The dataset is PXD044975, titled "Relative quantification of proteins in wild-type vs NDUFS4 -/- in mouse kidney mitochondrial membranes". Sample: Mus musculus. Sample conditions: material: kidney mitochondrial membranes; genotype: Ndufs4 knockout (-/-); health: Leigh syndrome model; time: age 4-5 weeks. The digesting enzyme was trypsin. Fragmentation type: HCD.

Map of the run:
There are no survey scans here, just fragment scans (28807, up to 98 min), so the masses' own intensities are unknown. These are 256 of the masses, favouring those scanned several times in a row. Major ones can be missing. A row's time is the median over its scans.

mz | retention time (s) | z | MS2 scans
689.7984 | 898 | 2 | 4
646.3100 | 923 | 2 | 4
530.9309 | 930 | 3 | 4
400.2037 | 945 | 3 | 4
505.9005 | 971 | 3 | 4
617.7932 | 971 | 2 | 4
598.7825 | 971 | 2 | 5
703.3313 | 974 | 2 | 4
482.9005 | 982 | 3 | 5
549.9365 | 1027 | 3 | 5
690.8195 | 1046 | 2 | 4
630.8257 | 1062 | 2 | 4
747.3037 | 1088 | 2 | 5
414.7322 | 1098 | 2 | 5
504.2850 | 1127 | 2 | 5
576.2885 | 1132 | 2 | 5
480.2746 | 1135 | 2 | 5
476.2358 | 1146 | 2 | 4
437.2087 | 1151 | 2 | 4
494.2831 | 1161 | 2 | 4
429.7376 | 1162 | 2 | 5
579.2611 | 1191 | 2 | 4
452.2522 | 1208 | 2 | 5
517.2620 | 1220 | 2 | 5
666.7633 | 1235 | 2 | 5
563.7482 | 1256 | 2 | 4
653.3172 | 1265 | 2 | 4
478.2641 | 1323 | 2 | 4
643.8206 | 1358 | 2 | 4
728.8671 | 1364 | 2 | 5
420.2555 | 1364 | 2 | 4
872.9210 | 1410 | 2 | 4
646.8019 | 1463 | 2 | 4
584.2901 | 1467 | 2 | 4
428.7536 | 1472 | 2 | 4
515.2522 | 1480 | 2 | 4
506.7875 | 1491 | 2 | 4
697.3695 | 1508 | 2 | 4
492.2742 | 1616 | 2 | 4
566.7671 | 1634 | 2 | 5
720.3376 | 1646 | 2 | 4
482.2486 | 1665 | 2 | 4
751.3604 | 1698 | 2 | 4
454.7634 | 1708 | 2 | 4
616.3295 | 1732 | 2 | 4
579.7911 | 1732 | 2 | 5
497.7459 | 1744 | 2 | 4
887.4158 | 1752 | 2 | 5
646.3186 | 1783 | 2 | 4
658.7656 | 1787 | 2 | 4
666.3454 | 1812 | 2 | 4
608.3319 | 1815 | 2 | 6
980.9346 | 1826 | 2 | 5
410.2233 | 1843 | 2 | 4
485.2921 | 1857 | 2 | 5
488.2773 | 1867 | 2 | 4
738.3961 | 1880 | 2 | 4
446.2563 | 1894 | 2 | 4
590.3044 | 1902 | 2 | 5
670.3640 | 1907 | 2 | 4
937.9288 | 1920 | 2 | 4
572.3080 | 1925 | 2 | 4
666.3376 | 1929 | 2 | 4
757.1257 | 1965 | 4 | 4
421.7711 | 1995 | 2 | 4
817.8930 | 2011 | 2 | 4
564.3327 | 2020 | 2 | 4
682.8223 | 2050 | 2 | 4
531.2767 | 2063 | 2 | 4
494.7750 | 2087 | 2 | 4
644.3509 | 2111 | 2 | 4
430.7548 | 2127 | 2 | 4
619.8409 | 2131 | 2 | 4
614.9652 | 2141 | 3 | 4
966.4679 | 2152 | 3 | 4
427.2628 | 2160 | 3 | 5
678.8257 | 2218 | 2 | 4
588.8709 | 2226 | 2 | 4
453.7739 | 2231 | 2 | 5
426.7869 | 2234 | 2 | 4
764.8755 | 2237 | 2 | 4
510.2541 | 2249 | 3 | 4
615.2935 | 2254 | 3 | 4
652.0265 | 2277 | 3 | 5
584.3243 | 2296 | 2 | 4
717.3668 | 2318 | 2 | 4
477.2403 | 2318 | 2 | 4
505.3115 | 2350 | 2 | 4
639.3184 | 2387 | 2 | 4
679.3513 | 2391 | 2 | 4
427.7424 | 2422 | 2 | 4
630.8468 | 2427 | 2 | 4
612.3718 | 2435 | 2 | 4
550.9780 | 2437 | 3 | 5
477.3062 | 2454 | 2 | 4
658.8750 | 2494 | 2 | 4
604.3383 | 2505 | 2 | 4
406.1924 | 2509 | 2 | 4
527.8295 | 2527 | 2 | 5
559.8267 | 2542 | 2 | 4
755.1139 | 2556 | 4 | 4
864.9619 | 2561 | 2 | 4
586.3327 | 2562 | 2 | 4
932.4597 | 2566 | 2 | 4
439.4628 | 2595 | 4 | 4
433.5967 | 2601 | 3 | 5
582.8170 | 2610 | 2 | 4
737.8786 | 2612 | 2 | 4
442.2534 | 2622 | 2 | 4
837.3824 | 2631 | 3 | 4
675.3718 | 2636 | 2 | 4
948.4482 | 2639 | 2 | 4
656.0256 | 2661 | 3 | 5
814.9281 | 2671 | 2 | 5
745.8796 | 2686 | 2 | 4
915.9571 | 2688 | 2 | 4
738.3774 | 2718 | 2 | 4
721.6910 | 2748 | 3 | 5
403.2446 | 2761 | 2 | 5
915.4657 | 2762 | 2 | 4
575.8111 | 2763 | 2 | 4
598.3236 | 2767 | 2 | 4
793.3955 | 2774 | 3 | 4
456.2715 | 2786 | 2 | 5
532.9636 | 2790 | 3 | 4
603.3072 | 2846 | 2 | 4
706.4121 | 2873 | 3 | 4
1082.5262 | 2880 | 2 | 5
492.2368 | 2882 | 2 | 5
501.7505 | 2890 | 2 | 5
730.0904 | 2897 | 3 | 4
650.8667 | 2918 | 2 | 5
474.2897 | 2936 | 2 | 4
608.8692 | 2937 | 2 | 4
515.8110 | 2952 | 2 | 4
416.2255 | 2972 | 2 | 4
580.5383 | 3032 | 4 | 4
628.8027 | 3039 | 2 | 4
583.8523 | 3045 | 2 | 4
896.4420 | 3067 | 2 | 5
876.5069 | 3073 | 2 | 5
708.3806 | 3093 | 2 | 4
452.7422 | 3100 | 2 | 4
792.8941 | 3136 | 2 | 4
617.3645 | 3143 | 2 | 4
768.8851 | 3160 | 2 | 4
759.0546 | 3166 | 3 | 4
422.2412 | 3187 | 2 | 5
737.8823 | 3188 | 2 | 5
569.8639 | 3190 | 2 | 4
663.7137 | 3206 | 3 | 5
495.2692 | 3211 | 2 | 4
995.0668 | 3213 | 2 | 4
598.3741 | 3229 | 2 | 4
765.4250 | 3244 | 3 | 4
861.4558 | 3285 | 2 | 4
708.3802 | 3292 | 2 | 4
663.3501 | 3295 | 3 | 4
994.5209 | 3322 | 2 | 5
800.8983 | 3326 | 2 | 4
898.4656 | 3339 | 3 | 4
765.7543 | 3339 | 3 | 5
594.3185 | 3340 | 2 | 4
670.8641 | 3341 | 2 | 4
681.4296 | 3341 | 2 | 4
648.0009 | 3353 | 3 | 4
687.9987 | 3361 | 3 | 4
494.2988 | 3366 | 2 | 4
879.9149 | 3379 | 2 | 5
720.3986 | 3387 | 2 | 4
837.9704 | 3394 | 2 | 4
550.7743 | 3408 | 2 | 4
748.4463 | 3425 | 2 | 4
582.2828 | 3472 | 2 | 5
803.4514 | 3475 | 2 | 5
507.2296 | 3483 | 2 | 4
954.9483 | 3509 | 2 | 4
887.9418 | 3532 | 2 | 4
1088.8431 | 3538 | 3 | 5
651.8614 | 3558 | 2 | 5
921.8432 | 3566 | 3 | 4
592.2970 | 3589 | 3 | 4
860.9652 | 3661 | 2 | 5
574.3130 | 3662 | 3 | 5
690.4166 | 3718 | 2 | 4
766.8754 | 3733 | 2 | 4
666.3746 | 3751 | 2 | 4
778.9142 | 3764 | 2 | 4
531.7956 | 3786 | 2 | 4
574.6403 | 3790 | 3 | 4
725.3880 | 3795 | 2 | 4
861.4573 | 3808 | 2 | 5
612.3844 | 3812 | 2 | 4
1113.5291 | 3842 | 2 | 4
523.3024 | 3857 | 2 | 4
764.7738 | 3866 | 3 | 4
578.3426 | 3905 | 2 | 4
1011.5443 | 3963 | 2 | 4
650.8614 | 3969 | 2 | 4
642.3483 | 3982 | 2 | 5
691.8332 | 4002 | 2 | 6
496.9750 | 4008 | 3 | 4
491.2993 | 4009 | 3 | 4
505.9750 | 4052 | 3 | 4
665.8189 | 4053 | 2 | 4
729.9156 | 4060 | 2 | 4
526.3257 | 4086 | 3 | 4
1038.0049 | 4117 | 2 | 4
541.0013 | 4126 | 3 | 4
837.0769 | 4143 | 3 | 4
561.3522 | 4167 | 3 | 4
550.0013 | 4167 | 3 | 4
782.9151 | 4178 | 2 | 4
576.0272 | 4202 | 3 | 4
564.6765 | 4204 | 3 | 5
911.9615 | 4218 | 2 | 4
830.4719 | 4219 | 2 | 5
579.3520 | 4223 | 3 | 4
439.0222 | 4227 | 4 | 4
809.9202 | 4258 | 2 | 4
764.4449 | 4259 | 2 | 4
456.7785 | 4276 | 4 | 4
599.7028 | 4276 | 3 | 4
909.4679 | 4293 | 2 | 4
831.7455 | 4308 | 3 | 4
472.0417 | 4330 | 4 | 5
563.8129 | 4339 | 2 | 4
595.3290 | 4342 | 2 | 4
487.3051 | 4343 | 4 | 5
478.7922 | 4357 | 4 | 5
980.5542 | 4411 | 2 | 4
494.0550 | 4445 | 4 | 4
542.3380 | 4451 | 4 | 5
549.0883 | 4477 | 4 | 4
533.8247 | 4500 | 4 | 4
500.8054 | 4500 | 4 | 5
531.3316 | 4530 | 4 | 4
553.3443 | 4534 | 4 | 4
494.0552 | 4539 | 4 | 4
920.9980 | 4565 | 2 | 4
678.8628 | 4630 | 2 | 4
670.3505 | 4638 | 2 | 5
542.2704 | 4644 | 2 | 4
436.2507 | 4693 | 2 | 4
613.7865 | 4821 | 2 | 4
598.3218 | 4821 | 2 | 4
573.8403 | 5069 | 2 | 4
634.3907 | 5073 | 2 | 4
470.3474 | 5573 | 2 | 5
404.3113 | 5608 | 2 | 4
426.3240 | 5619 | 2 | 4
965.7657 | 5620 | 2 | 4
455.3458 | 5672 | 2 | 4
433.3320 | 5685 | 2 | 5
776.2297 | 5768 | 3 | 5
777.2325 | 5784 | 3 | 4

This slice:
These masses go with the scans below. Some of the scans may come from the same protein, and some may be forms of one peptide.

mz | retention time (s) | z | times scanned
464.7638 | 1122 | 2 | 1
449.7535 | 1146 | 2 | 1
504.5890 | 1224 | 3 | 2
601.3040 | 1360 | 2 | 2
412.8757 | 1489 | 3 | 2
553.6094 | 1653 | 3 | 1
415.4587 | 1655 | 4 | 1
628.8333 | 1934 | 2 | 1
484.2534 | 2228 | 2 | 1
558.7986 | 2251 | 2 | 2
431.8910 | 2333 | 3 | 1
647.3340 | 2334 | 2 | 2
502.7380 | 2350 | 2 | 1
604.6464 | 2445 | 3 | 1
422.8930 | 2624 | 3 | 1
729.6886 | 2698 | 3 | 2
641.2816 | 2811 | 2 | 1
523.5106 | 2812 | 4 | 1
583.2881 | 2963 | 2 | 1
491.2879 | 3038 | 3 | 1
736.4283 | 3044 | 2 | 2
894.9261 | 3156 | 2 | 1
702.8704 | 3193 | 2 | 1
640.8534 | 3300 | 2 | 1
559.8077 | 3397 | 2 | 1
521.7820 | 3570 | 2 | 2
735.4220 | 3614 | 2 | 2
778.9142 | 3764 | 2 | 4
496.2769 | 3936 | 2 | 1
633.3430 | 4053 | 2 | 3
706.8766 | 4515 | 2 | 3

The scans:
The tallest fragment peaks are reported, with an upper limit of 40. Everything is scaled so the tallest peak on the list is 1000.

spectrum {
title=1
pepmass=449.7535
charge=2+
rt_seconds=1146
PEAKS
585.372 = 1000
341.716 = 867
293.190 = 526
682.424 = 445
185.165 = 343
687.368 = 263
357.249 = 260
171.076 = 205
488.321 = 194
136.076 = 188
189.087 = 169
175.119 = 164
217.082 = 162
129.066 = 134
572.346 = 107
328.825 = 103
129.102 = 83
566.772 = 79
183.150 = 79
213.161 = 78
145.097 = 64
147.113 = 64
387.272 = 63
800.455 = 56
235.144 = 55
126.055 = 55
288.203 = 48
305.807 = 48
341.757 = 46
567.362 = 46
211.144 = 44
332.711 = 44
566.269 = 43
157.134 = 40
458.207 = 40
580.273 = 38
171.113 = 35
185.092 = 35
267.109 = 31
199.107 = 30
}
Matches:
- TDPPTVIR (confidence 99%)
Protein: Low-density lipoprotein receptor-related protein 2 (Lrp2, A2ARV4)
What each peak is: int PT-CO (171.113), y1 (175.119), int VI-CO (185.165), a2 (189.087), int PT (199.107), int VI (213.161), b2 (217.082), y2 (288.203), y5 2+ (293.190), y6-H2O 2+ (332.711), y6 2+ (341.716), y3 (387.272), y4 (488.321), y5-H2O (567.362), y5 (585.372), y6 (682.424)

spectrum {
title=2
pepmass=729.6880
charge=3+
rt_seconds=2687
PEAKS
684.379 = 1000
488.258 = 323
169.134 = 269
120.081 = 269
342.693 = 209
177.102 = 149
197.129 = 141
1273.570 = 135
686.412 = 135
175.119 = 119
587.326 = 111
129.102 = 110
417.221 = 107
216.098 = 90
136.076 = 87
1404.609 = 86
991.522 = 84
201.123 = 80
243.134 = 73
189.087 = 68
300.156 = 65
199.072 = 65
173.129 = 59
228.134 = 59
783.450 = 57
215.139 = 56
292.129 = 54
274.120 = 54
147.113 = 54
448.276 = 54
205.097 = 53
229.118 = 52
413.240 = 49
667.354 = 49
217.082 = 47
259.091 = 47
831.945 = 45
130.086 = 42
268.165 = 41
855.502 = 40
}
Matches:
- GFSLELSDHSEAMVPVAGQGR (confidence 90%)
Protein: Low-density lipoprotein receptor-related protein 2 (Lrp2, A2ARV4)
What each peak is: imm(F) (120.081), int VP-CO (169.134), int SL-CO (173.129), y1 (175.119), a2 (177.102), int SE-CO (189.087), int VP (197.129), int SE-H2O (199.072), int SL (201.123), b2 (205.097), int LE-CO (215.139), int SE (217.082), int VAG (228.134), int LE (243.134), int PVA (268.165), b3-H2O (274.120), b3 (292.129), y7 2+ (342.693), y4 (417.221), y5 (488.258), y6 (587.326), y7-NH3 (667.354), y7 (684.379), y8 (783.450), b12 (1273.570), b13 (1404.609)

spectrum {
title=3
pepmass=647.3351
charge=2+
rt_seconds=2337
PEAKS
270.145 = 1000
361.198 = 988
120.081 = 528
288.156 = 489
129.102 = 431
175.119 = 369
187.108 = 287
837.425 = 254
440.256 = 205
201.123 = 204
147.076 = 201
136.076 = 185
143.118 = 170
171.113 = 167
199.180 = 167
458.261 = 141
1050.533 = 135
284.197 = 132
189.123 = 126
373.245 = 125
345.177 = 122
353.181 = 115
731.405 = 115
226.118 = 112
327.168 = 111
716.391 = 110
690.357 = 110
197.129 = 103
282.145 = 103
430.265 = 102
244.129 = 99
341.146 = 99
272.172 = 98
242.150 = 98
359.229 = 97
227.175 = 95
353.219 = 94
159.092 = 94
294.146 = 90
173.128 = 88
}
Matches:
- KDNVFLTDWR (confidence 99%)
Protein: Low-density lipoprotein receptor-related protein 2 (Lrp2, A2ARV4)
What each peak is: imm(F) (120.081), imm(W) (159.092), y1 (175.119), b2-H2O (226.118), b2 (244.129), b5-NH3 2+ (294.146), b3-NH3 (341.146), y2 (361.198), y5 (690.357), y6 (837.425), y8 (1050.533)

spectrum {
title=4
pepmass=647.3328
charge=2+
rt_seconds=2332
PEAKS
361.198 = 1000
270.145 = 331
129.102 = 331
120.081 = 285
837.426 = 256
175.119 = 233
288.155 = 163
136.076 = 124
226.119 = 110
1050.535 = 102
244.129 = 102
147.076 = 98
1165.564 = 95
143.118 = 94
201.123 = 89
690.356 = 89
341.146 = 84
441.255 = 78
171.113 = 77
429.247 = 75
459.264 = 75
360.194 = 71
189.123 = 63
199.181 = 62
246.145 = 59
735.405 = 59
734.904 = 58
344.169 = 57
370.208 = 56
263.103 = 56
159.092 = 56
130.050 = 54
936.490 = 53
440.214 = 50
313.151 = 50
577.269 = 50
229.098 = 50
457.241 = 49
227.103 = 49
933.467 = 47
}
The same precursor as scan 3 and at about the same time. Shared peaks include scan 3's b2, y1, y2, y5, y6 and y8.
Matches:
- KDNVFLTDWR (confidence 99%)
Protein: Low-density lipoprotein receptor-related protein 2 (Lrp2, A2ARV4)
What each peak is: imm(F) (120.081), imm(W) (159.092), y1 (175.119), b2-H2O (226.119), b2-NH3 (227.103), b2 (244.129), b3-NH3 (341.146), y2-NH3 (344.169), y2 (361.198), a4 (429.247), b4-NH3 (440.214), b4 (457.241), y4 (577.269), y5 (690.356), y6 (837.426), b8 (933.467), y7 (936.490), y8 (1050.535), y9 (1165.564)

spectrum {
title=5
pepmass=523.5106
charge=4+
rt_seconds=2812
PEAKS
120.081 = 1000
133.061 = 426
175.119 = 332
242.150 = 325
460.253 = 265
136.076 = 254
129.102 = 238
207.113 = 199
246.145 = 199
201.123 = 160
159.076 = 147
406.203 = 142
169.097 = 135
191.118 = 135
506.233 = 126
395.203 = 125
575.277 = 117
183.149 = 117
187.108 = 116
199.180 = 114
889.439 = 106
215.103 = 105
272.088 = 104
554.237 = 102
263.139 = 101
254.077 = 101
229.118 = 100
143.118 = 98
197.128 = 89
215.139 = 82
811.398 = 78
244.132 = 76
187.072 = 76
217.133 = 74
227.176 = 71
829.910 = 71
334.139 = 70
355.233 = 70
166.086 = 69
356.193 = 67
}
Matches:
- VDAFFDKIEHSNLDGLDR (confidence 90%)
Protein: Low-density lipoprotein receptor-related protein 2 (Lrp2, A2ARV4)
What each peak is: imm(F) (120.081), y1 (175.119), a2 (187.108), b2 (215.103), int DAF (334.139), y4 (460.253), y5 (575.277), y14 2+ (829.910), y8 (889.439)

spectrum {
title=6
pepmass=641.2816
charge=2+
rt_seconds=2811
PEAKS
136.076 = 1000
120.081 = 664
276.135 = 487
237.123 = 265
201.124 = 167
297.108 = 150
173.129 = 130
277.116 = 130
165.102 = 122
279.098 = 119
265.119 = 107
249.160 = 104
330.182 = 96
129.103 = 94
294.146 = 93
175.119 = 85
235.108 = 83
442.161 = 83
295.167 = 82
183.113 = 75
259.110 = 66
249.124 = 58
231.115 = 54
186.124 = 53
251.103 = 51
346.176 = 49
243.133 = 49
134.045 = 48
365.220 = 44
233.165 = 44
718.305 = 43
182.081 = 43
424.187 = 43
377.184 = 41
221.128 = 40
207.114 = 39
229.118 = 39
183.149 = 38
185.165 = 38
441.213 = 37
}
Matches:
- YDYIETVTYD (confidence 40%)
Protein: Low-density lipoprotein receptor-related protein 2 (Lrp2, A2ARV4), if the peptide is right
What each peak is: y1 (134.045), imm(Y) (136.076), a2 (251.103), b2 (279.098), y2 (297.108), b3 (442.161)

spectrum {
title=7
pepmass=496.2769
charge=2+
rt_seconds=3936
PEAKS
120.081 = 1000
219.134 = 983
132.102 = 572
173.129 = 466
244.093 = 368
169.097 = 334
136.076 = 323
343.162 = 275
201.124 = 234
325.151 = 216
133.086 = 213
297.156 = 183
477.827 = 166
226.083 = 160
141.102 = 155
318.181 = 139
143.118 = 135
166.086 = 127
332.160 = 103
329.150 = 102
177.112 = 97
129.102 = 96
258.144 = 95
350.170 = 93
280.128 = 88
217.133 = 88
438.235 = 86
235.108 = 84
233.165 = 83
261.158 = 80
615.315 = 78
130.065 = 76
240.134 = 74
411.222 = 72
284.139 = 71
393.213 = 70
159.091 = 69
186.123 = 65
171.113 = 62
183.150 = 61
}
Matches:
- ENVIFGISL (confidence 98%)
Protein: Low-density lipoprotein receptor-related protein 2 (Lrp2, A2ARV4)
What each peak is: imm(F) (120.081), y1 (132.102), int GI-CO (143.118), int GI (171.113), y2-H2O (201.124), y2 (219.134), b2-H2O (226.083), int IF-CO (233.165), int GIS-H2O (240.134), b2 (244.093), int GIS (258.144), int IF (261.158), int IFG (318.181), b3-H2O (325.151), b3 (343.162), b4-H2O (438.235)

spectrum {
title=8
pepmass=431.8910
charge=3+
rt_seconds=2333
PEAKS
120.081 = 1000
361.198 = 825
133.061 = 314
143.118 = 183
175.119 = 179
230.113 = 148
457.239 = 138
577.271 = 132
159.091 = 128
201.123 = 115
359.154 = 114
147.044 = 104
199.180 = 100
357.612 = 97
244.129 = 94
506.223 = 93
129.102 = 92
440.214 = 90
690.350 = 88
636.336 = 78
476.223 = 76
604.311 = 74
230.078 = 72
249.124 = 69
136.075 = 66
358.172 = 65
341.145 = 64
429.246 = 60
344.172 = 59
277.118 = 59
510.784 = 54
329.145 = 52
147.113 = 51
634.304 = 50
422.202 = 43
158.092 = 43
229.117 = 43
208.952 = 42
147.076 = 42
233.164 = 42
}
The same neutral mass as scan 4, in a different charge state and at about the same time. Shared peaks include scan 4's b2, b4, y1, y2, y4 and y5.
Matches:
- KDNVFLTDWR (confidence 99%)
Protein: Low-density lipoprotein receptor-related protein 2 (Lrp2, A2ARV4)
What each peak is: imm(F) (120.081), y1-NH3 (158.092), imm(W) (159.091), y1 (175.119), int DN (230.078), b2 (244.129), int DNV (329.145), b3-NH3 (341.145), y2-NH3 (344.172), b3 (358.172), y2 (361.198), a4 (429.246), b4-NH3 (440.214), b4 (457.239), y3 (476.223), y4 (577.271), b5 (604.311), y5 (690.350)

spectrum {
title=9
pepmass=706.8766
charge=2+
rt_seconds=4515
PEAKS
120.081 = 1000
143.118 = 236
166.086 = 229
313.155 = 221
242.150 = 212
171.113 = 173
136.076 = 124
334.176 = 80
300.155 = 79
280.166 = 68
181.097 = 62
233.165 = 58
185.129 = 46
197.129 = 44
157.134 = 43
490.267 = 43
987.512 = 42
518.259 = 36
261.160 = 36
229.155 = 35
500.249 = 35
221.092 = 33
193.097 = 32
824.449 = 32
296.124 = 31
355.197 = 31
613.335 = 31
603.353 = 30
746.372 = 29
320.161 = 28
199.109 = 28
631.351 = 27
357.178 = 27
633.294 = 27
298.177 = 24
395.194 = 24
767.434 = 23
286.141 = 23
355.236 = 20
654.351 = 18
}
Matches:
- GIALDPTVGYLFF (confidence 99%)
Protein: Low-density lipoprotein receptor-related protein 2 (Lrp2, A2ARV4)
What each peak is: imm(F) (120.081), imm(Y) (136.076), a2 (143.118), int IA-CO (157.134), y1 (166.086), b2 (171.113), int PT-H2O (181.097), int IA (185.129), int GY-CO (193.097), int PT (199.109), int GY (221.092), int LF-CO (233.165), b3 (242.150), int LF (261.160), int PTV-H2O (280.166), int PTV (298.177), int ALD (300.155), y2 (313.155), int VGY (320.161), int GYL (334.176), int PTVG (355.197), b4 (355.236), int PTVGY (518.259), b8 (767.434), b9 (824.449), b10 (987.512)

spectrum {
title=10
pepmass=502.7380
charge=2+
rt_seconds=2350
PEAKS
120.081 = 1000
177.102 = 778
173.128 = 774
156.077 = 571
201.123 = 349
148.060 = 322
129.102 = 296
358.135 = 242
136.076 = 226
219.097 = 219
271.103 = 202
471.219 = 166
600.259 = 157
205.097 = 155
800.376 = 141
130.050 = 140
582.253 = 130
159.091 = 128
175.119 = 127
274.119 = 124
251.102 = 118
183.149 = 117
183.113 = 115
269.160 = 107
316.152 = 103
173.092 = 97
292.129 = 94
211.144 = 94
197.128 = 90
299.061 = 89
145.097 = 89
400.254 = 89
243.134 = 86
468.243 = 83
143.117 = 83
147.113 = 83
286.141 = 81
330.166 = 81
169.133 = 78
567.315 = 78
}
Matches:
- GFSLELSDH (confidence 99%)
Protein: Low-density lipoprotein receptor-related protein 2 (Lrp2, A2ARV4)
What each peak is: imm(F) (120.081), y1 (156.077), int SL-CO (173.128), a2 (177.102), int SL-H2O (183.113), int SL (201.123), b2 (205.097), int LE (243.134), y2 (271.103), b3-H2O (274.119), b3 (292.129), int LSD (316.152), int SLE (330.166), y3 (358.135), y4 (471.219), y5-H2O (582.253), y5 (600.259), y7 (800.376)

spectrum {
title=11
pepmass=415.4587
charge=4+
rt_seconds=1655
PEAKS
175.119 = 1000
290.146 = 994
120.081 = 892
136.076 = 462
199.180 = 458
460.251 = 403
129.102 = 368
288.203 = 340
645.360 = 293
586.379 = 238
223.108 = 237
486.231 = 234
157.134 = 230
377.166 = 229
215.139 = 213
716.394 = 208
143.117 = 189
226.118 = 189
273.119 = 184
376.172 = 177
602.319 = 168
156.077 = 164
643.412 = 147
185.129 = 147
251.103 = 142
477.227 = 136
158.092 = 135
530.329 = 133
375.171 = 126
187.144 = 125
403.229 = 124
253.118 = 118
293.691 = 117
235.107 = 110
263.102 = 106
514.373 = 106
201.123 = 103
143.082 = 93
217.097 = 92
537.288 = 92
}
Matches:
- FDKIEHSNLDGLDR (confidence 90%)
Protein: Low-density lipoprotein receptor-related protein 2 (Lrp2, A2ARV4)
What each peak is: imm(F) (120.081), y1-NH3 (158.092), y1 (175.119), a2 (235.107), b2 (263.102), y2-NH3 (273.119), y2 (290.146), y3 (403.229), y4 (460.251), b8-H2O 2+ (477.227), b8 2+ (486.231)

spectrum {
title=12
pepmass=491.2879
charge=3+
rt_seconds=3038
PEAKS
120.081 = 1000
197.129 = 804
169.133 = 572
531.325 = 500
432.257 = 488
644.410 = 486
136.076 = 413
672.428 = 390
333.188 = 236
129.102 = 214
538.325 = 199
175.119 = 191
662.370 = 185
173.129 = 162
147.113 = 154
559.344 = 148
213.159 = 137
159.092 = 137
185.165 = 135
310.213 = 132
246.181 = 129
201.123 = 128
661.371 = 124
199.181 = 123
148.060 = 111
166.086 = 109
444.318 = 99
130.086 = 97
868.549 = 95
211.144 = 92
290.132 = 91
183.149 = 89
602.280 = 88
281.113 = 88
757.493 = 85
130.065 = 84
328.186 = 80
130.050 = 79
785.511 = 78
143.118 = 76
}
Matches:
- VTASENLLLVVASR (confidence 99%)
Protein: Low-density lipoprotein receptor-related protein 2 (Lrp2, A2ARV4)
What each peak is: a2 (173.129), y1 (175.119), b2 (201.123), y3 (333.188), y4 (432.257), y5 (531.325), b6 (602.280), y6 (644.410), y7 (757.493)

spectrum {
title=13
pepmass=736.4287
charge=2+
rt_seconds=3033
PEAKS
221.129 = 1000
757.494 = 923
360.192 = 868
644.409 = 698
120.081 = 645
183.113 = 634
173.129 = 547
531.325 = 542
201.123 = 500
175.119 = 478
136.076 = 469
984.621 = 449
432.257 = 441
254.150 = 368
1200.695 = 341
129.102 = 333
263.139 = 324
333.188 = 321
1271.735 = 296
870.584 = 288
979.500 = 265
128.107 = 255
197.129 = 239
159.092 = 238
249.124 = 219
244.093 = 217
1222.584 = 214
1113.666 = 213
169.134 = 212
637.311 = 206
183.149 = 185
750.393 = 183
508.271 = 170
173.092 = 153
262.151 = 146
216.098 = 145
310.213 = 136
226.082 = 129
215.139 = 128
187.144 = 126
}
Same neutral mass as scan 12, at another charge and at about the same time. Recurring here: scan 12's b2, y1, y3, y4, y5, y6 and y7.
Matches:
- VTASENLLLVVASR (confidence 99%)
Protein: Low-density lipoprotein receptor-related protein 2 (Lrp2, A2ARV4)
What each peak is: int TA (173.092), a2 (173.129), y1 (175.119), b2-H2O (183.113), b2 (201.123), int EN-CO (216.098), int EN-H2O (226.082), int EN (244.093), b3-H2O (254.150), y2 (262.151), y3 (333.188), y4 (432.257), y5 (531.325), y6 (644.409), y7 (757.494), y8 (870.584), y9 (984.621), y10 (1113.666), y11 (1200.695), y12 (1271.735)

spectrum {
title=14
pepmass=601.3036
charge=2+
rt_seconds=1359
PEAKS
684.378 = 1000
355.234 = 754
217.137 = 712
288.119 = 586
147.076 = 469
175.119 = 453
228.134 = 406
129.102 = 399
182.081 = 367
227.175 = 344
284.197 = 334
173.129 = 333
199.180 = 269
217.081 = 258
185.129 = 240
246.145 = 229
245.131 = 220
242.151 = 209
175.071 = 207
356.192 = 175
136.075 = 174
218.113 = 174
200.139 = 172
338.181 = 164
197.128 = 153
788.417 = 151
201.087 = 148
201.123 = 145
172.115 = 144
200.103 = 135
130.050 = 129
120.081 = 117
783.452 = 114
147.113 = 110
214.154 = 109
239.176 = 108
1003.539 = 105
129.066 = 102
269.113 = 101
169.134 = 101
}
Relative to scan 2, this peptide measures about 985.45 Da lighter. Recurring here: that scan's y1, y7 and y8. Shifted by that mass: that scan's b12 to 288.119 (b3 here).
Matches:
- SEAMVPVAGQGR (confidence 70%)
Protein: Low-density lipoprotein receptor-related protein 2 (Lrp2, A2ARV4), if the peptide is right
What each peak is: y1 (175.119), b2 (217.081), int VAG (228.134), b3 (288.119), int VAGQ (356.192), y7 (684.378), y8 (783.452)

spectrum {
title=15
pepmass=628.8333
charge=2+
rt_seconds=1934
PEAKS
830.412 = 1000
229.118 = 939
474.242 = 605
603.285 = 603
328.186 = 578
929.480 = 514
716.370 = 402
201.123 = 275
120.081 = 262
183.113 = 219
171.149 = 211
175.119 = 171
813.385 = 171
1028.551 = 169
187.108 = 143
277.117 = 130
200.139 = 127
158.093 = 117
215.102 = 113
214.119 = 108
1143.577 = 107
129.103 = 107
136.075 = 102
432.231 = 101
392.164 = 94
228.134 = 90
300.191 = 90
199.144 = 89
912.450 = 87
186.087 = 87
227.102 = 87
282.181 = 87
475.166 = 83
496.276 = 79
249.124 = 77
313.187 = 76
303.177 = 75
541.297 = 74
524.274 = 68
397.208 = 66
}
Matches:
- IDVVNLEGNQR (confidence 99%)
Protein: Low-density lipoprotein receptor-related protein 2 (Lrp2, A2ARV4)
What each peak is: y1-NH3 (158.093), int VV-CO (171.149), y1 (175.119), int DV-CO (187.108), int VV (199.144), int NL-CO (200.139), a2 (201.123), int VN (214.119), int DV (215.102), int NL (228.134), b2 (229.118), a3 (300.191), y2 (303.177), int VVN (313.187), b3 (328.186), y4 (474.242), b5-NH3 (524.274), b5 (541.297), y5 (603.285), y6 (716.370), y7-NH3 (813.385), y7 (830.412), y8-NH3 (912.450), y8 (929.480), y9 (1028.551), y10 (1143.577)

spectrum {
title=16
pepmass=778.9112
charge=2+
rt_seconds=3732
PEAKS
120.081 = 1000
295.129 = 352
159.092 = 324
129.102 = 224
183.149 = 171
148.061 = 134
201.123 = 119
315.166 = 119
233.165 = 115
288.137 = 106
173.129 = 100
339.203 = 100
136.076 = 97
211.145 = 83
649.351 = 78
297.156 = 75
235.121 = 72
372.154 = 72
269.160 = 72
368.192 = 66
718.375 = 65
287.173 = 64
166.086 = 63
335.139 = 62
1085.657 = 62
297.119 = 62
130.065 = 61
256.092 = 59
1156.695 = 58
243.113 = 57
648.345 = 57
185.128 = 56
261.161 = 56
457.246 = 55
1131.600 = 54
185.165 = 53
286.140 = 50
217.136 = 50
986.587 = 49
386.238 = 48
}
Matches:
- GGSLVPHPFGISLFE (confidence 75%)
Protein: Low-density lipoprotein receptor-related protein 2 (Lrp2, A2ARV4), if the peptide is right
What each peak is: imm(F) (120.081), y1 (148.061), a4 (287.173), y2 (295.129), b4-H2O (297.156), b4 (315.166), b7 (648.345), b12-H2O (1131.600)

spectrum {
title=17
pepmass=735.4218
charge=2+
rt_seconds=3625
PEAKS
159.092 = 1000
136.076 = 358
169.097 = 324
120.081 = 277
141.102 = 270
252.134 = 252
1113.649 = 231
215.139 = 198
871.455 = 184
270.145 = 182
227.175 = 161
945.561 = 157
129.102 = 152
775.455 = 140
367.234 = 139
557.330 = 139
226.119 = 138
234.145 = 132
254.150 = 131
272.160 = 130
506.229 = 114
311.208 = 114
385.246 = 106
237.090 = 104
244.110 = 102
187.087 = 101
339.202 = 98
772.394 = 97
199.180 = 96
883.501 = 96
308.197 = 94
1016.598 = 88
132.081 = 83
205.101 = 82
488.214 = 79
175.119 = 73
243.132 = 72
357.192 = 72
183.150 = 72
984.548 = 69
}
Matches:
- LGWPAGITLDLVSK (confidence 90%)
Protein: Low-density lipoprotein receptor-related protein 2 (Lrp2, A2ARV4)
What each peak is: y1-H2O (129.102), imm(W) (159.092), int PAG (226.119), y2 (234.145), int GIT-H2O (254.150), int GIT (272.160), int PAGI (339.202), b3 (357.192), int GITL (385.246), y11 2+ (557.330), y7 (775.455), y9 (945.561), y10 (1016.598), y11 (1113.649)

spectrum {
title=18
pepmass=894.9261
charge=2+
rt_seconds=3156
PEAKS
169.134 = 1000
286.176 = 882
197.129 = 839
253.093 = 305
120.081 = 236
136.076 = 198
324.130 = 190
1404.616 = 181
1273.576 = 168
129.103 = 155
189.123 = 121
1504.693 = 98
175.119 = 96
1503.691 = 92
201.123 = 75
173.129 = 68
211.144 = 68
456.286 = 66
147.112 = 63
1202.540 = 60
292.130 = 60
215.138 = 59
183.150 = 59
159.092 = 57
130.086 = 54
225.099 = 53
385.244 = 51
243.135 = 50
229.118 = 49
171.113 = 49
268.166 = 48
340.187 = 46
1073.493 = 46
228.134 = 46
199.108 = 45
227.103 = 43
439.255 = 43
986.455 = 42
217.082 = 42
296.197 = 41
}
Relative to scan 2, this peptide measures about 398.20 Da lighter. Recurring here: that scan's b3, b12 and b13. Moved by the same mass: that scan's y6 to 189.123 (y2 here), y7 to 286.176 (y3 here), y8 to 385.244 (y4 here).
Matches:
- GFSLELSDHSEAMVPVA (confidence 99%)
Protein: Low-density lipoprotein receptor-related protein 2 (Lrp2, A2ARV4)
What each peak is: imm(F) (120.081), y2-H2O (171.113), y2 (189.123), y3-H2O (268.166), y3 (286.176), b3 (292.130), int VPV (296.197), y4 (385.244), b9 (986.455), b10 (1073.493), b11 (1202.540), b12 (1273.576), b13 (1404.616), b14 (1503.691), b14 isotope (1504.693)

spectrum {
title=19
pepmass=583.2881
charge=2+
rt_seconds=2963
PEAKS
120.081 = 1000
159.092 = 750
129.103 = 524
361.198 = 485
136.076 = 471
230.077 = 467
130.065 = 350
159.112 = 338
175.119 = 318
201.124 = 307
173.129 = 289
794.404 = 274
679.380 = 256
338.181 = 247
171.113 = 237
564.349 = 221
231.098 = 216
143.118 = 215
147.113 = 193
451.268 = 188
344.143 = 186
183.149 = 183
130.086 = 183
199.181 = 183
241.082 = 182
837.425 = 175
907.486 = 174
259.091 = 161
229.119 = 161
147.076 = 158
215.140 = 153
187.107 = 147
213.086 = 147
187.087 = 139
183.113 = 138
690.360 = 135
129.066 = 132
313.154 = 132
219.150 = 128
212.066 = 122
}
Relative to scan 4, this peptide measures about 128.09 Da lighter. The peaks in common include that scan's y1, y2, y5 and y6.
Matches:
- DNVFLTDWR (confidence 98%)
Protein: Low-density lipoprotein receptor-related protein 2 (Lrp2, A2ARV4)
What each peak is: imm(F) (120.081), imm(W) (159.092), y1 (175.119), b2-H2O (212.066), b2 (230.077), y2 (361.198), y5 (690.360), y6 (837.425)

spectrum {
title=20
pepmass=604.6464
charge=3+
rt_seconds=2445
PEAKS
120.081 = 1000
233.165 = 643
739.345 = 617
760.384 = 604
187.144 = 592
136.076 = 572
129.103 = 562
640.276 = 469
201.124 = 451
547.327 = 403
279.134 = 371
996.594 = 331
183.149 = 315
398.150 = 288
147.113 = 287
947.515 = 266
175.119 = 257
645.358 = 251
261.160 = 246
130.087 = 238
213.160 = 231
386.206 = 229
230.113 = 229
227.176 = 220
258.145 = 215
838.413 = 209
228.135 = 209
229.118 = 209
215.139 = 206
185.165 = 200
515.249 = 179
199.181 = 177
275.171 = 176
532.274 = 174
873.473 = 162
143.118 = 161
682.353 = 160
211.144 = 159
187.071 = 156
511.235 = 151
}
Matches:
- MEHLEVVTLDIQEQK (confidence 99%)
Protein: Low-density lipoprotein receptor-related protein 2 (Lrp2, A2ARV4)
What each peak is: y1-H2O (129.103), y1-NH3 (130.087), y1 (147.113), y2-NH3 (258.145), y2 (275.171), y3-H2O (386.206), b3 (398.150), b4 (511.235), y4-NH3 (515.249), y4 (532.274), b5 (640.276), y5 (645.358), b6 (739.345), y6 (760.384), b7 (838.413), y7 (873.473)

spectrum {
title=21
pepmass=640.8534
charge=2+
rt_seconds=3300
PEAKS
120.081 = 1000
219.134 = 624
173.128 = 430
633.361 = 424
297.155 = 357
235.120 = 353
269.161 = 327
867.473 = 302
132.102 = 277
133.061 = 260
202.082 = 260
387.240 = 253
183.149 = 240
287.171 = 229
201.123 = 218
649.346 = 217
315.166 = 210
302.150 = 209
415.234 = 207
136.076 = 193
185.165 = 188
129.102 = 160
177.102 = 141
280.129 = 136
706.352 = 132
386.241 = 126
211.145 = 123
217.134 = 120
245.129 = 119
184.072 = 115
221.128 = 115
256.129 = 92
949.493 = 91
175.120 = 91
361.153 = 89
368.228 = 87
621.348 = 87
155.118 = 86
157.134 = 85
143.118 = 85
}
Matches:
- GGSLVPHPFGISL (confidence 99%)
Protein: Low-density lipoprotein receptor-related protein 2 (Lrp2, A2ARV4)
What each peak is: imm(F) (120.081), y1 (132.102), b3-H2O (184.072), y2-H2O (201.123), b3 (202.082), int PF-CO (217.134), y2 (219.134), int PH (235.120), int PF (245.129), a4 (287.171), b4-H2O (297.155), int PFG (302.150), b4 (315.166), int PFGI (415.234), y6 (633.361), int PHPFGI (649.346), y8 (867.473), b10 (949.493)

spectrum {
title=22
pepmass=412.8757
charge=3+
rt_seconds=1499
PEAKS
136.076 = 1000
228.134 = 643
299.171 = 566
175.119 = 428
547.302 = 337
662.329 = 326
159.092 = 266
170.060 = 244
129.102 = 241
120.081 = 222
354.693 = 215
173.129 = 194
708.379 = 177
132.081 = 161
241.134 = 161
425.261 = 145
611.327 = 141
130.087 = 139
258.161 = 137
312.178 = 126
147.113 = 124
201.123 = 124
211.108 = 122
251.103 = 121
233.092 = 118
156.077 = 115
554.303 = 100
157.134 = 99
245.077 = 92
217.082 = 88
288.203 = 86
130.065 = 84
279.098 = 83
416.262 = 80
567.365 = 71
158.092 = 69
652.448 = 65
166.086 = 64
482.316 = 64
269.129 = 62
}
Matches:
- WVENPGEIHR (confidence 99%)
Protein: Low-density lipoprotein receptor-related protein 2 (Lrp2, A2ARV4)
What each peak is: y1-NH3 (158.092), imm(W) (159.092), y1 (175.119), a2 (258.161), y2 (312.178), y6 2+ (354.693), y3 (425.261), y4 (554.303), y5 (611.327), y6 (708.379)

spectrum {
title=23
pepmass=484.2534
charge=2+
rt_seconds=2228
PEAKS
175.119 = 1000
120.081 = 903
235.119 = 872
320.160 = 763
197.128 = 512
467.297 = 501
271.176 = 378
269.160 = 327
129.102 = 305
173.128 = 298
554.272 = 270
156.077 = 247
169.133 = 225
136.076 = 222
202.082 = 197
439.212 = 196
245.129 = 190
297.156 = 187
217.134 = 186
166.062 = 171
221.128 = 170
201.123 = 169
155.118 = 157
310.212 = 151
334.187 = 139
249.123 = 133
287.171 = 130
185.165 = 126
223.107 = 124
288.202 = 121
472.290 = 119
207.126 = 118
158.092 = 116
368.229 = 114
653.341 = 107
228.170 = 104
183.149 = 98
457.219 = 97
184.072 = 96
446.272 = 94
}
Against scan 21, the neutral mass is about 313.20 Da lighter. The peaks in common include scan 21's b3. Moved by the same mass: scan 21's y6 to 320.160 (y3 here), y8 to 554.272 (y5 here).
Matches:
- GGSLVPHPFG (confidence 99%)
Protein: Low-density lipoprotein receptor-related protein 2 (Lrp2, A2ARV4)
What each peak is: imm(F) (120.081), b3-H2O (184.072), b3 (202.082), y2 (223.107), b4-H2O (297.156), int LVP (310.212), y3 (320.160), int VPH (334.187), y4-H2O (439.212), y4 (457.219), y5 (554.272), y6 (653.341)

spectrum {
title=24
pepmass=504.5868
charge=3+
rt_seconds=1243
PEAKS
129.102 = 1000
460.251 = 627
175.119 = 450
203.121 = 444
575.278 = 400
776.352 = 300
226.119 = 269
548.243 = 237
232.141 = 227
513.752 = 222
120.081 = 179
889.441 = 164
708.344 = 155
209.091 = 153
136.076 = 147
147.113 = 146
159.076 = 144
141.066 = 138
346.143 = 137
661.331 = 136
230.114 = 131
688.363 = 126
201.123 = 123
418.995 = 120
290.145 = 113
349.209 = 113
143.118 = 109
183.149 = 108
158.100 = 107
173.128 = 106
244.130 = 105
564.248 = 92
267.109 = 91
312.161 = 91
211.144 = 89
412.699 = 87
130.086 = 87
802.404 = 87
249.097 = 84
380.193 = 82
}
Relative to scan 11, this peptide measures about 147.07 Da lighter. Shared peaks include scan 11's y1, y2 and y4. Shifted by that mass, divided by the ion's charge: scan 11's b8 2+ to 412.699 (b7 2+ here).
Matches:
- DKIEHSNLDGLDR (confidence 98%)
Protein: Low-density lipoprotein receptor-related protein 2 (Lrp2, A2ARV4)
What each peak is: y1 (175.119), b2-H2O (226.119), b2 (244.130), y2 (290.145), b5 2+ (312.161), int IEH (380.193), b7 2+ (412.699), y4 (460.251), y9 2+ (513.752), y5 (575.278), y6 (688.363), y7 (802.404), y8 (889.441)

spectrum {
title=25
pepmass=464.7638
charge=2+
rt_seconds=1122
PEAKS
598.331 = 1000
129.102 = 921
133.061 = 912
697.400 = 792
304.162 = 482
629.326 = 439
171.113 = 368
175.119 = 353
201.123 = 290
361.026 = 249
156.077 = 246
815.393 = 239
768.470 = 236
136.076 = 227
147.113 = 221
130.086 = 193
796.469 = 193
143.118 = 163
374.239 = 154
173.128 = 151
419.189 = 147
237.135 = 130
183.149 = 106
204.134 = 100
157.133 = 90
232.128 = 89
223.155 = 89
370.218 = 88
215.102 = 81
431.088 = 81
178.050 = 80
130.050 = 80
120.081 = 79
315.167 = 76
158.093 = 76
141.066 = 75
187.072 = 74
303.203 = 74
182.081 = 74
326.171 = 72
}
Matches:
- VNRIDVVN (confidence 95%)
Protein: Low-density lipoprotein receptor-related protein 2 (Lrp2, A2ARV4)
What each peak is: y1 (133.061), y2-NH3 (215.102), y2 (232.128), b3 (370.218), b5 (598.331), b6 (697.400), a7 (768.470), b7 (796.469)

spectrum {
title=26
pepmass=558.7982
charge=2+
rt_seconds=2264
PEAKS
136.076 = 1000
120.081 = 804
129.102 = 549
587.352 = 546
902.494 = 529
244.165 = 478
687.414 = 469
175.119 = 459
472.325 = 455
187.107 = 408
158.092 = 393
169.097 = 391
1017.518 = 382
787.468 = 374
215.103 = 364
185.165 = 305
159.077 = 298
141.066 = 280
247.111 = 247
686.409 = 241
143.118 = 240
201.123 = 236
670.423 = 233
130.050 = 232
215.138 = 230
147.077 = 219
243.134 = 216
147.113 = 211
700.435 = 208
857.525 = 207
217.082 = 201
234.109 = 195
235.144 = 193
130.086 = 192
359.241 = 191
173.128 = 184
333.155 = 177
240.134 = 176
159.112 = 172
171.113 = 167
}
Matches:
- VDDSLDIIAR (confidence 99%)
Protein: Low-density lipoprotein receptor-related protein 2 (Lrp2, A2ARV4)
What each peak is: y1-NH3 (158.092), y1 (175.119), a2 (187.107), b2 (215.103), y3 (359.241), y4 (472.325), y5 (587.352), y6 (700.435), y7 (787.468), y8 (902.494), y9 (1017.518)

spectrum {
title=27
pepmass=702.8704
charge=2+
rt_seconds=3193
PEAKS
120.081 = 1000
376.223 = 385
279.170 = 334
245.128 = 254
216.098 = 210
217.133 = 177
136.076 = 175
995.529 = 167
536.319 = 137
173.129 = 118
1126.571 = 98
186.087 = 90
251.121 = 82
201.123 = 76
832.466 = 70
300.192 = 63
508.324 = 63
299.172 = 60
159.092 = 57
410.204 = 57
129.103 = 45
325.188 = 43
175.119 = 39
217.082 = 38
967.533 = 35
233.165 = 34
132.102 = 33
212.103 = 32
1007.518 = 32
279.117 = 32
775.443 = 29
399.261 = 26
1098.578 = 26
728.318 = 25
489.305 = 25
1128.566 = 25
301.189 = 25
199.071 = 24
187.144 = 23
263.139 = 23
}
Matches:
- SIVVHPAAGYMFL (confidence 99%)
Protein: Low-density lipoprotein receptor-related protein 2 (Lrp2, A2ARV4)
What each peak is: imm(F) (120.081), y1 (132.102), imm(Y) (136.076), a2 (173.129), b2 (201.123), int MF-CO (251.121), int MF (279.117), y2 (279.170), b3 (300.192), b4 (399.261), a5 (508.324), b5 (536.319), b8 (775.443), b9 (832.466), a10 (967.533), b10 (995.529), a11 (1098.578), b11 (1126.571)

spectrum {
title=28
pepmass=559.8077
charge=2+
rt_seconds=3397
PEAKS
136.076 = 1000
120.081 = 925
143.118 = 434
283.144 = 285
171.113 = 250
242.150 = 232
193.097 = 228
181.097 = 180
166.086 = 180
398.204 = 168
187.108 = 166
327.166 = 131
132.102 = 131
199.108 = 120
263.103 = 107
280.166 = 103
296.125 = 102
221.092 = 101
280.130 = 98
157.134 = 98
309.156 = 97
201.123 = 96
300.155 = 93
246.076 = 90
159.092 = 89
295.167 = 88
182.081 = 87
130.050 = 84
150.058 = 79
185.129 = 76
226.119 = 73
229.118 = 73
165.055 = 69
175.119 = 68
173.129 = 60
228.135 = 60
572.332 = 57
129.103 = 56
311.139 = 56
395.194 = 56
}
Matches:
- GIALDPTVGYL (confidence 50%)
Protein: Low-density lipoprotein receptor-related protein 2 (Lrp2, A2ARV4), if the peptide is right
What each peak is: y1 (132.102), imm(Y) (136.076), a2 (143.118), b2 (171.113), b3 (242.150), y2 (295.167), int ALD (300.155)

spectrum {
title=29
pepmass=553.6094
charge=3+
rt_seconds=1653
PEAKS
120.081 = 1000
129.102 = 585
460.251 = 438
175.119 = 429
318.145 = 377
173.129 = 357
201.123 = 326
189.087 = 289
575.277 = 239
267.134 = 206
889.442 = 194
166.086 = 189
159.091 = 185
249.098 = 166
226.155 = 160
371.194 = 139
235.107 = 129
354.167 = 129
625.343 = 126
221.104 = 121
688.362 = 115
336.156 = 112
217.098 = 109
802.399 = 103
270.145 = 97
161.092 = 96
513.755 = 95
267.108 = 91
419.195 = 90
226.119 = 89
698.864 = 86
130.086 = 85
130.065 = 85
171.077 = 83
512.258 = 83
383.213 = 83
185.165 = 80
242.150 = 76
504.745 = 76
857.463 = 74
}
Compared with scan 24, this peptide measures about 147.07 Da heavier. The peaks in common include that scan's y1, y4, y5, y6, y7, y8 and y9 2+.
Matches:
- FDKIEHSNLDGLDR (confidence 99%)
Protein: Low-density lipoprotein receptor-related protein 2 (Lrp2, A2ARV4)
What each peak is: imm(F) (120.081), y1 (175.119), a2 (235.107), y4 (460.251), y9-H2O 2+ (504.745), y9 2+ (513.755), y5 (575.277), y6 (688.362), y12 2+ (698.864), y7 (802.399), y8 (889.442)

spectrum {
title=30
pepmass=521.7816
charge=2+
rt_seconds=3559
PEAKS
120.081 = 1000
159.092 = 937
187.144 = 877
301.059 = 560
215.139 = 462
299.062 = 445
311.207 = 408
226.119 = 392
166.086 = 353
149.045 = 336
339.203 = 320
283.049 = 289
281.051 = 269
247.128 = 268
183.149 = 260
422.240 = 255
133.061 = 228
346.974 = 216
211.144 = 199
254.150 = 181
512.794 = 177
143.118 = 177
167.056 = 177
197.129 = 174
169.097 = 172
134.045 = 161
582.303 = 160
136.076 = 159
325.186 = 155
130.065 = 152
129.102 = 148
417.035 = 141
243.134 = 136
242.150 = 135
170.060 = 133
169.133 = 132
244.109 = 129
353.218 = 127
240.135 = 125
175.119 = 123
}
Matches:
- LGWPAGITLD (confidence 55%)
Protein: Low-density lipoprotein receptor-related protein 2 (Lrp2, A2ARV4), if the peptide is right
What each peak is: y1 (134.045), a2 (143.118), imm(W) (159.092), y2 (247.128), b6 (582.303)

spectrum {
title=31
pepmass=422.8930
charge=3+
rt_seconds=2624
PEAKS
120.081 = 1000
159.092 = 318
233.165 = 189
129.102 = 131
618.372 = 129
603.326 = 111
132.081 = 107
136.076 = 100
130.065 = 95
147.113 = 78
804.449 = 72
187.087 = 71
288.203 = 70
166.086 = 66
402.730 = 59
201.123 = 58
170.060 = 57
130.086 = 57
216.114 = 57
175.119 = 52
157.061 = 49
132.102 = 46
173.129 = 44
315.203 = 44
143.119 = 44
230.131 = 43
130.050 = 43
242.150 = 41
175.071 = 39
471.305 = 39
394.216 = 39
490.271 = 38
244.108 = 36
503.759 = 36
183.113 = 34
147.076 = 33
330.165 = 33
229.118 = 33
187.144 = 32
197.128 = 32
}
Matches:
- FLSDWFRPAK (confidence 99%)
Protein: Low-density lipoprotein receptor-related protein 2 (Lrp2, A2ARV4)
What each peak is: imm(F) (120.081), y1-H2O (129.102), y1-NH3 (130.086), y1 (147.113), imm(W) (159.092), y2-NH3 (201.123), a2 (233.165), y3 (315.203), y6-NH3 2+ (394.216), y6 2+ (402.730), y4 (471.305), y8 2+ (503.759), y5 (618.372), y6 (804.449)

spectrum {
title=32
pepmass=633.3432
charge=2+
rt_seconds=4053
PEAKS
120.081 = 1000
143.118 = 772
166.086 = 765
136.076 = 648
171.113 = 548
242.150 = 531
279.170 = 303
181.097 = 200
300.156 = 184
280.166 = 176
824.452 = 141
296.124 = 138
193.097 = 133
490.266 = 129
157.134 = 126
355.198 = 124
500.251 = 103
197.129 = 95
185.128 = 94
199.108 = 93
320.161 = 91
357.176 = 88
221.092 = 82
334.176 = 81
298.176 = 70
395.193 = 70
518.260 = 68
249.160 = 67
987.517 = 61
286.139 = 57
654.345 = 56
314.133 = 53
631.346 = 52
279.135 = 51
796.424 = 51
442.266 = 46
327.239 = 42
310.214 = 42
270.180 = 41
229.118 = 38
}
Against scan 9, the neutral mass is about 147.07 Da lighter. The peaks in common include scan 9's b2, b3, b9, b10 and y1.
Matches:
- GIALDPTVGYLF (confidence 99%)
Protein: Low-density lipoprotein receptor-related protein 2 (Lrp2, A2ARV4)
What each peak is: imm(F) (120.081), imm(Y) (136.076), a2 (143.118), int IA-CO (157.134), y1 (166.086), b2 (171.113), int PT-H2O (181.097), int IA (185.128), int GY-CO (193.097), int PT (199.108), int GY (221.092), int LD (229.118), b3 (242.150), y2 (279.170), int PTV-H2O (280.166), int DPT-H2O (296.124), int PTV (298.176), int ALD (300.156), int DPT (314.133), int VGY (320.161), int GYL (334.176), int PTVG (355.198), int PTVGY (518.260), int PTVGYL (631.346), y7 (796.424), b9 (824.452), b10 (987.517)

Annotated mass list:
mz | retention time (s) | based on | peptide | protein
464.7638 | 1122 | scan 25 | VNRIDVVN | Lrp2
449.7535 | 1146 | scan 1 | TDPPTVIR | Lrp2
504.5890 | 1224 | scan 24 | DKIEHSNLDGLDR | Lrp2
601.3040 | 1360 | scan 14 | SEAMVPVAGQGR (uncertain) | Lrp2, if the peptide is right
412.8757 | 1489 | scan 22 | WVENPGEIHR | Lrp2
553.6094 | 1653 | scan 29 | FDKIEHSNLDGLDR | Lrp2
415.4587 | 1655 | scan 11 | FDKIEHSNLDGLDR | Lrp2
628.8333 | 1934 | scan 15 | IDVVNLEGNQR | Lrp2
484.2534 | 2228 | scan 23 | GGSLVPHPFG | Lrp2
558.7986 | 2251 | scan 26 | VDDSLDIIAR | Lrp2
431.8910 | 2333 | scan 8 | KDNVFLTDWR | Lrp2
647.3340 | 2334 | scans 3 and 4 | KDNVFLTDWR | Lrp2
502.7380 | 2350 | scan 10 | GFSLELSDH | Lrp2
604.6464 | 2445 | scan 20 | MEHLEVVTLDIQEQK | Lrp2
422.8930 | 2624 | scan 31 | FLSDWFRPAK | Lrp2
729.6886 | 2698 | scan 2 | GFSLELSDHSEAMVPVAGQGR | Lrp2
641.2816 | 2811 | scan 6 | YDYIETVTYD (only a guess) | Lrp2, if the peptide is right
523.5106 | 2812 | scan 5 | VDAFFDKIEHSNLDGLDR | Lrp2
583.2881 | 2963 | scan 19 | DNVFLTDWR | Lrp2
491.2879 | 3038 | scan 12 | VTASENLLLVVASR | Lrp2
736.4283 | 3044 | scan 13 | VTASENLLLVVASR | Lrp2
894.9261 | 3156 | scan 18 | GFSLELSDHSEAMVPVA | Lrp2
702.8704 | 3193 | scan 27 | SIVVHPAAGYMFL | Lrp2
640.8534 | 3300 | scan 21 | GGSLVPHPFGISL | Lrp2
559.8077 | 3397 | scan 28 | GIALDPTVGYL (only a guess) | Lrp2, if the peptide is right
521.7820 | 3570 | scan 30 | LGWPAGITLD (uncertain) | Lrp2, if the peptide is right
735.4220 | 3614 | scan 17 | LGWPAGITLDLVSK | Lrp2
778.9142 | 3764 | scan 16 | GGSLVPHPFGISLFE (uncertain) | Lrp2, if the peptide is right
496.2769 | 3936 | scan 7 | ENVIFGISL | Lrp2
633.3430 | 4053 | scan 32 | GIALDPTVGYLF | Lrp2
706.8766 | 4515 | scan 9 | GIALDPTVGYLFF | Lrp2

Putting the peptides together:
- Scans 1, 2, 3, 4, 5, 7, 8, 9, 10, 11, 12, 13, 15, 17, 18, 19, 20, 21, 22, 23, 24, 25, 26, 27, 29, 31 and 32: 23 peptides of Low-density lipoprotein receptor-related protein 2 (Lrp2, A2ARV4). These scans cover residues 487-500, 513-525, 555-568, 596-608, 829-849, 886-903, 922-931, 1431-1444, 1754-1762, 1795-1804, 1919-1933, 2076-2096, 2252-2261 and 2311-2318 of its 4660 residues. Scans 6, 14, 16, 28 and 30 may belong here too.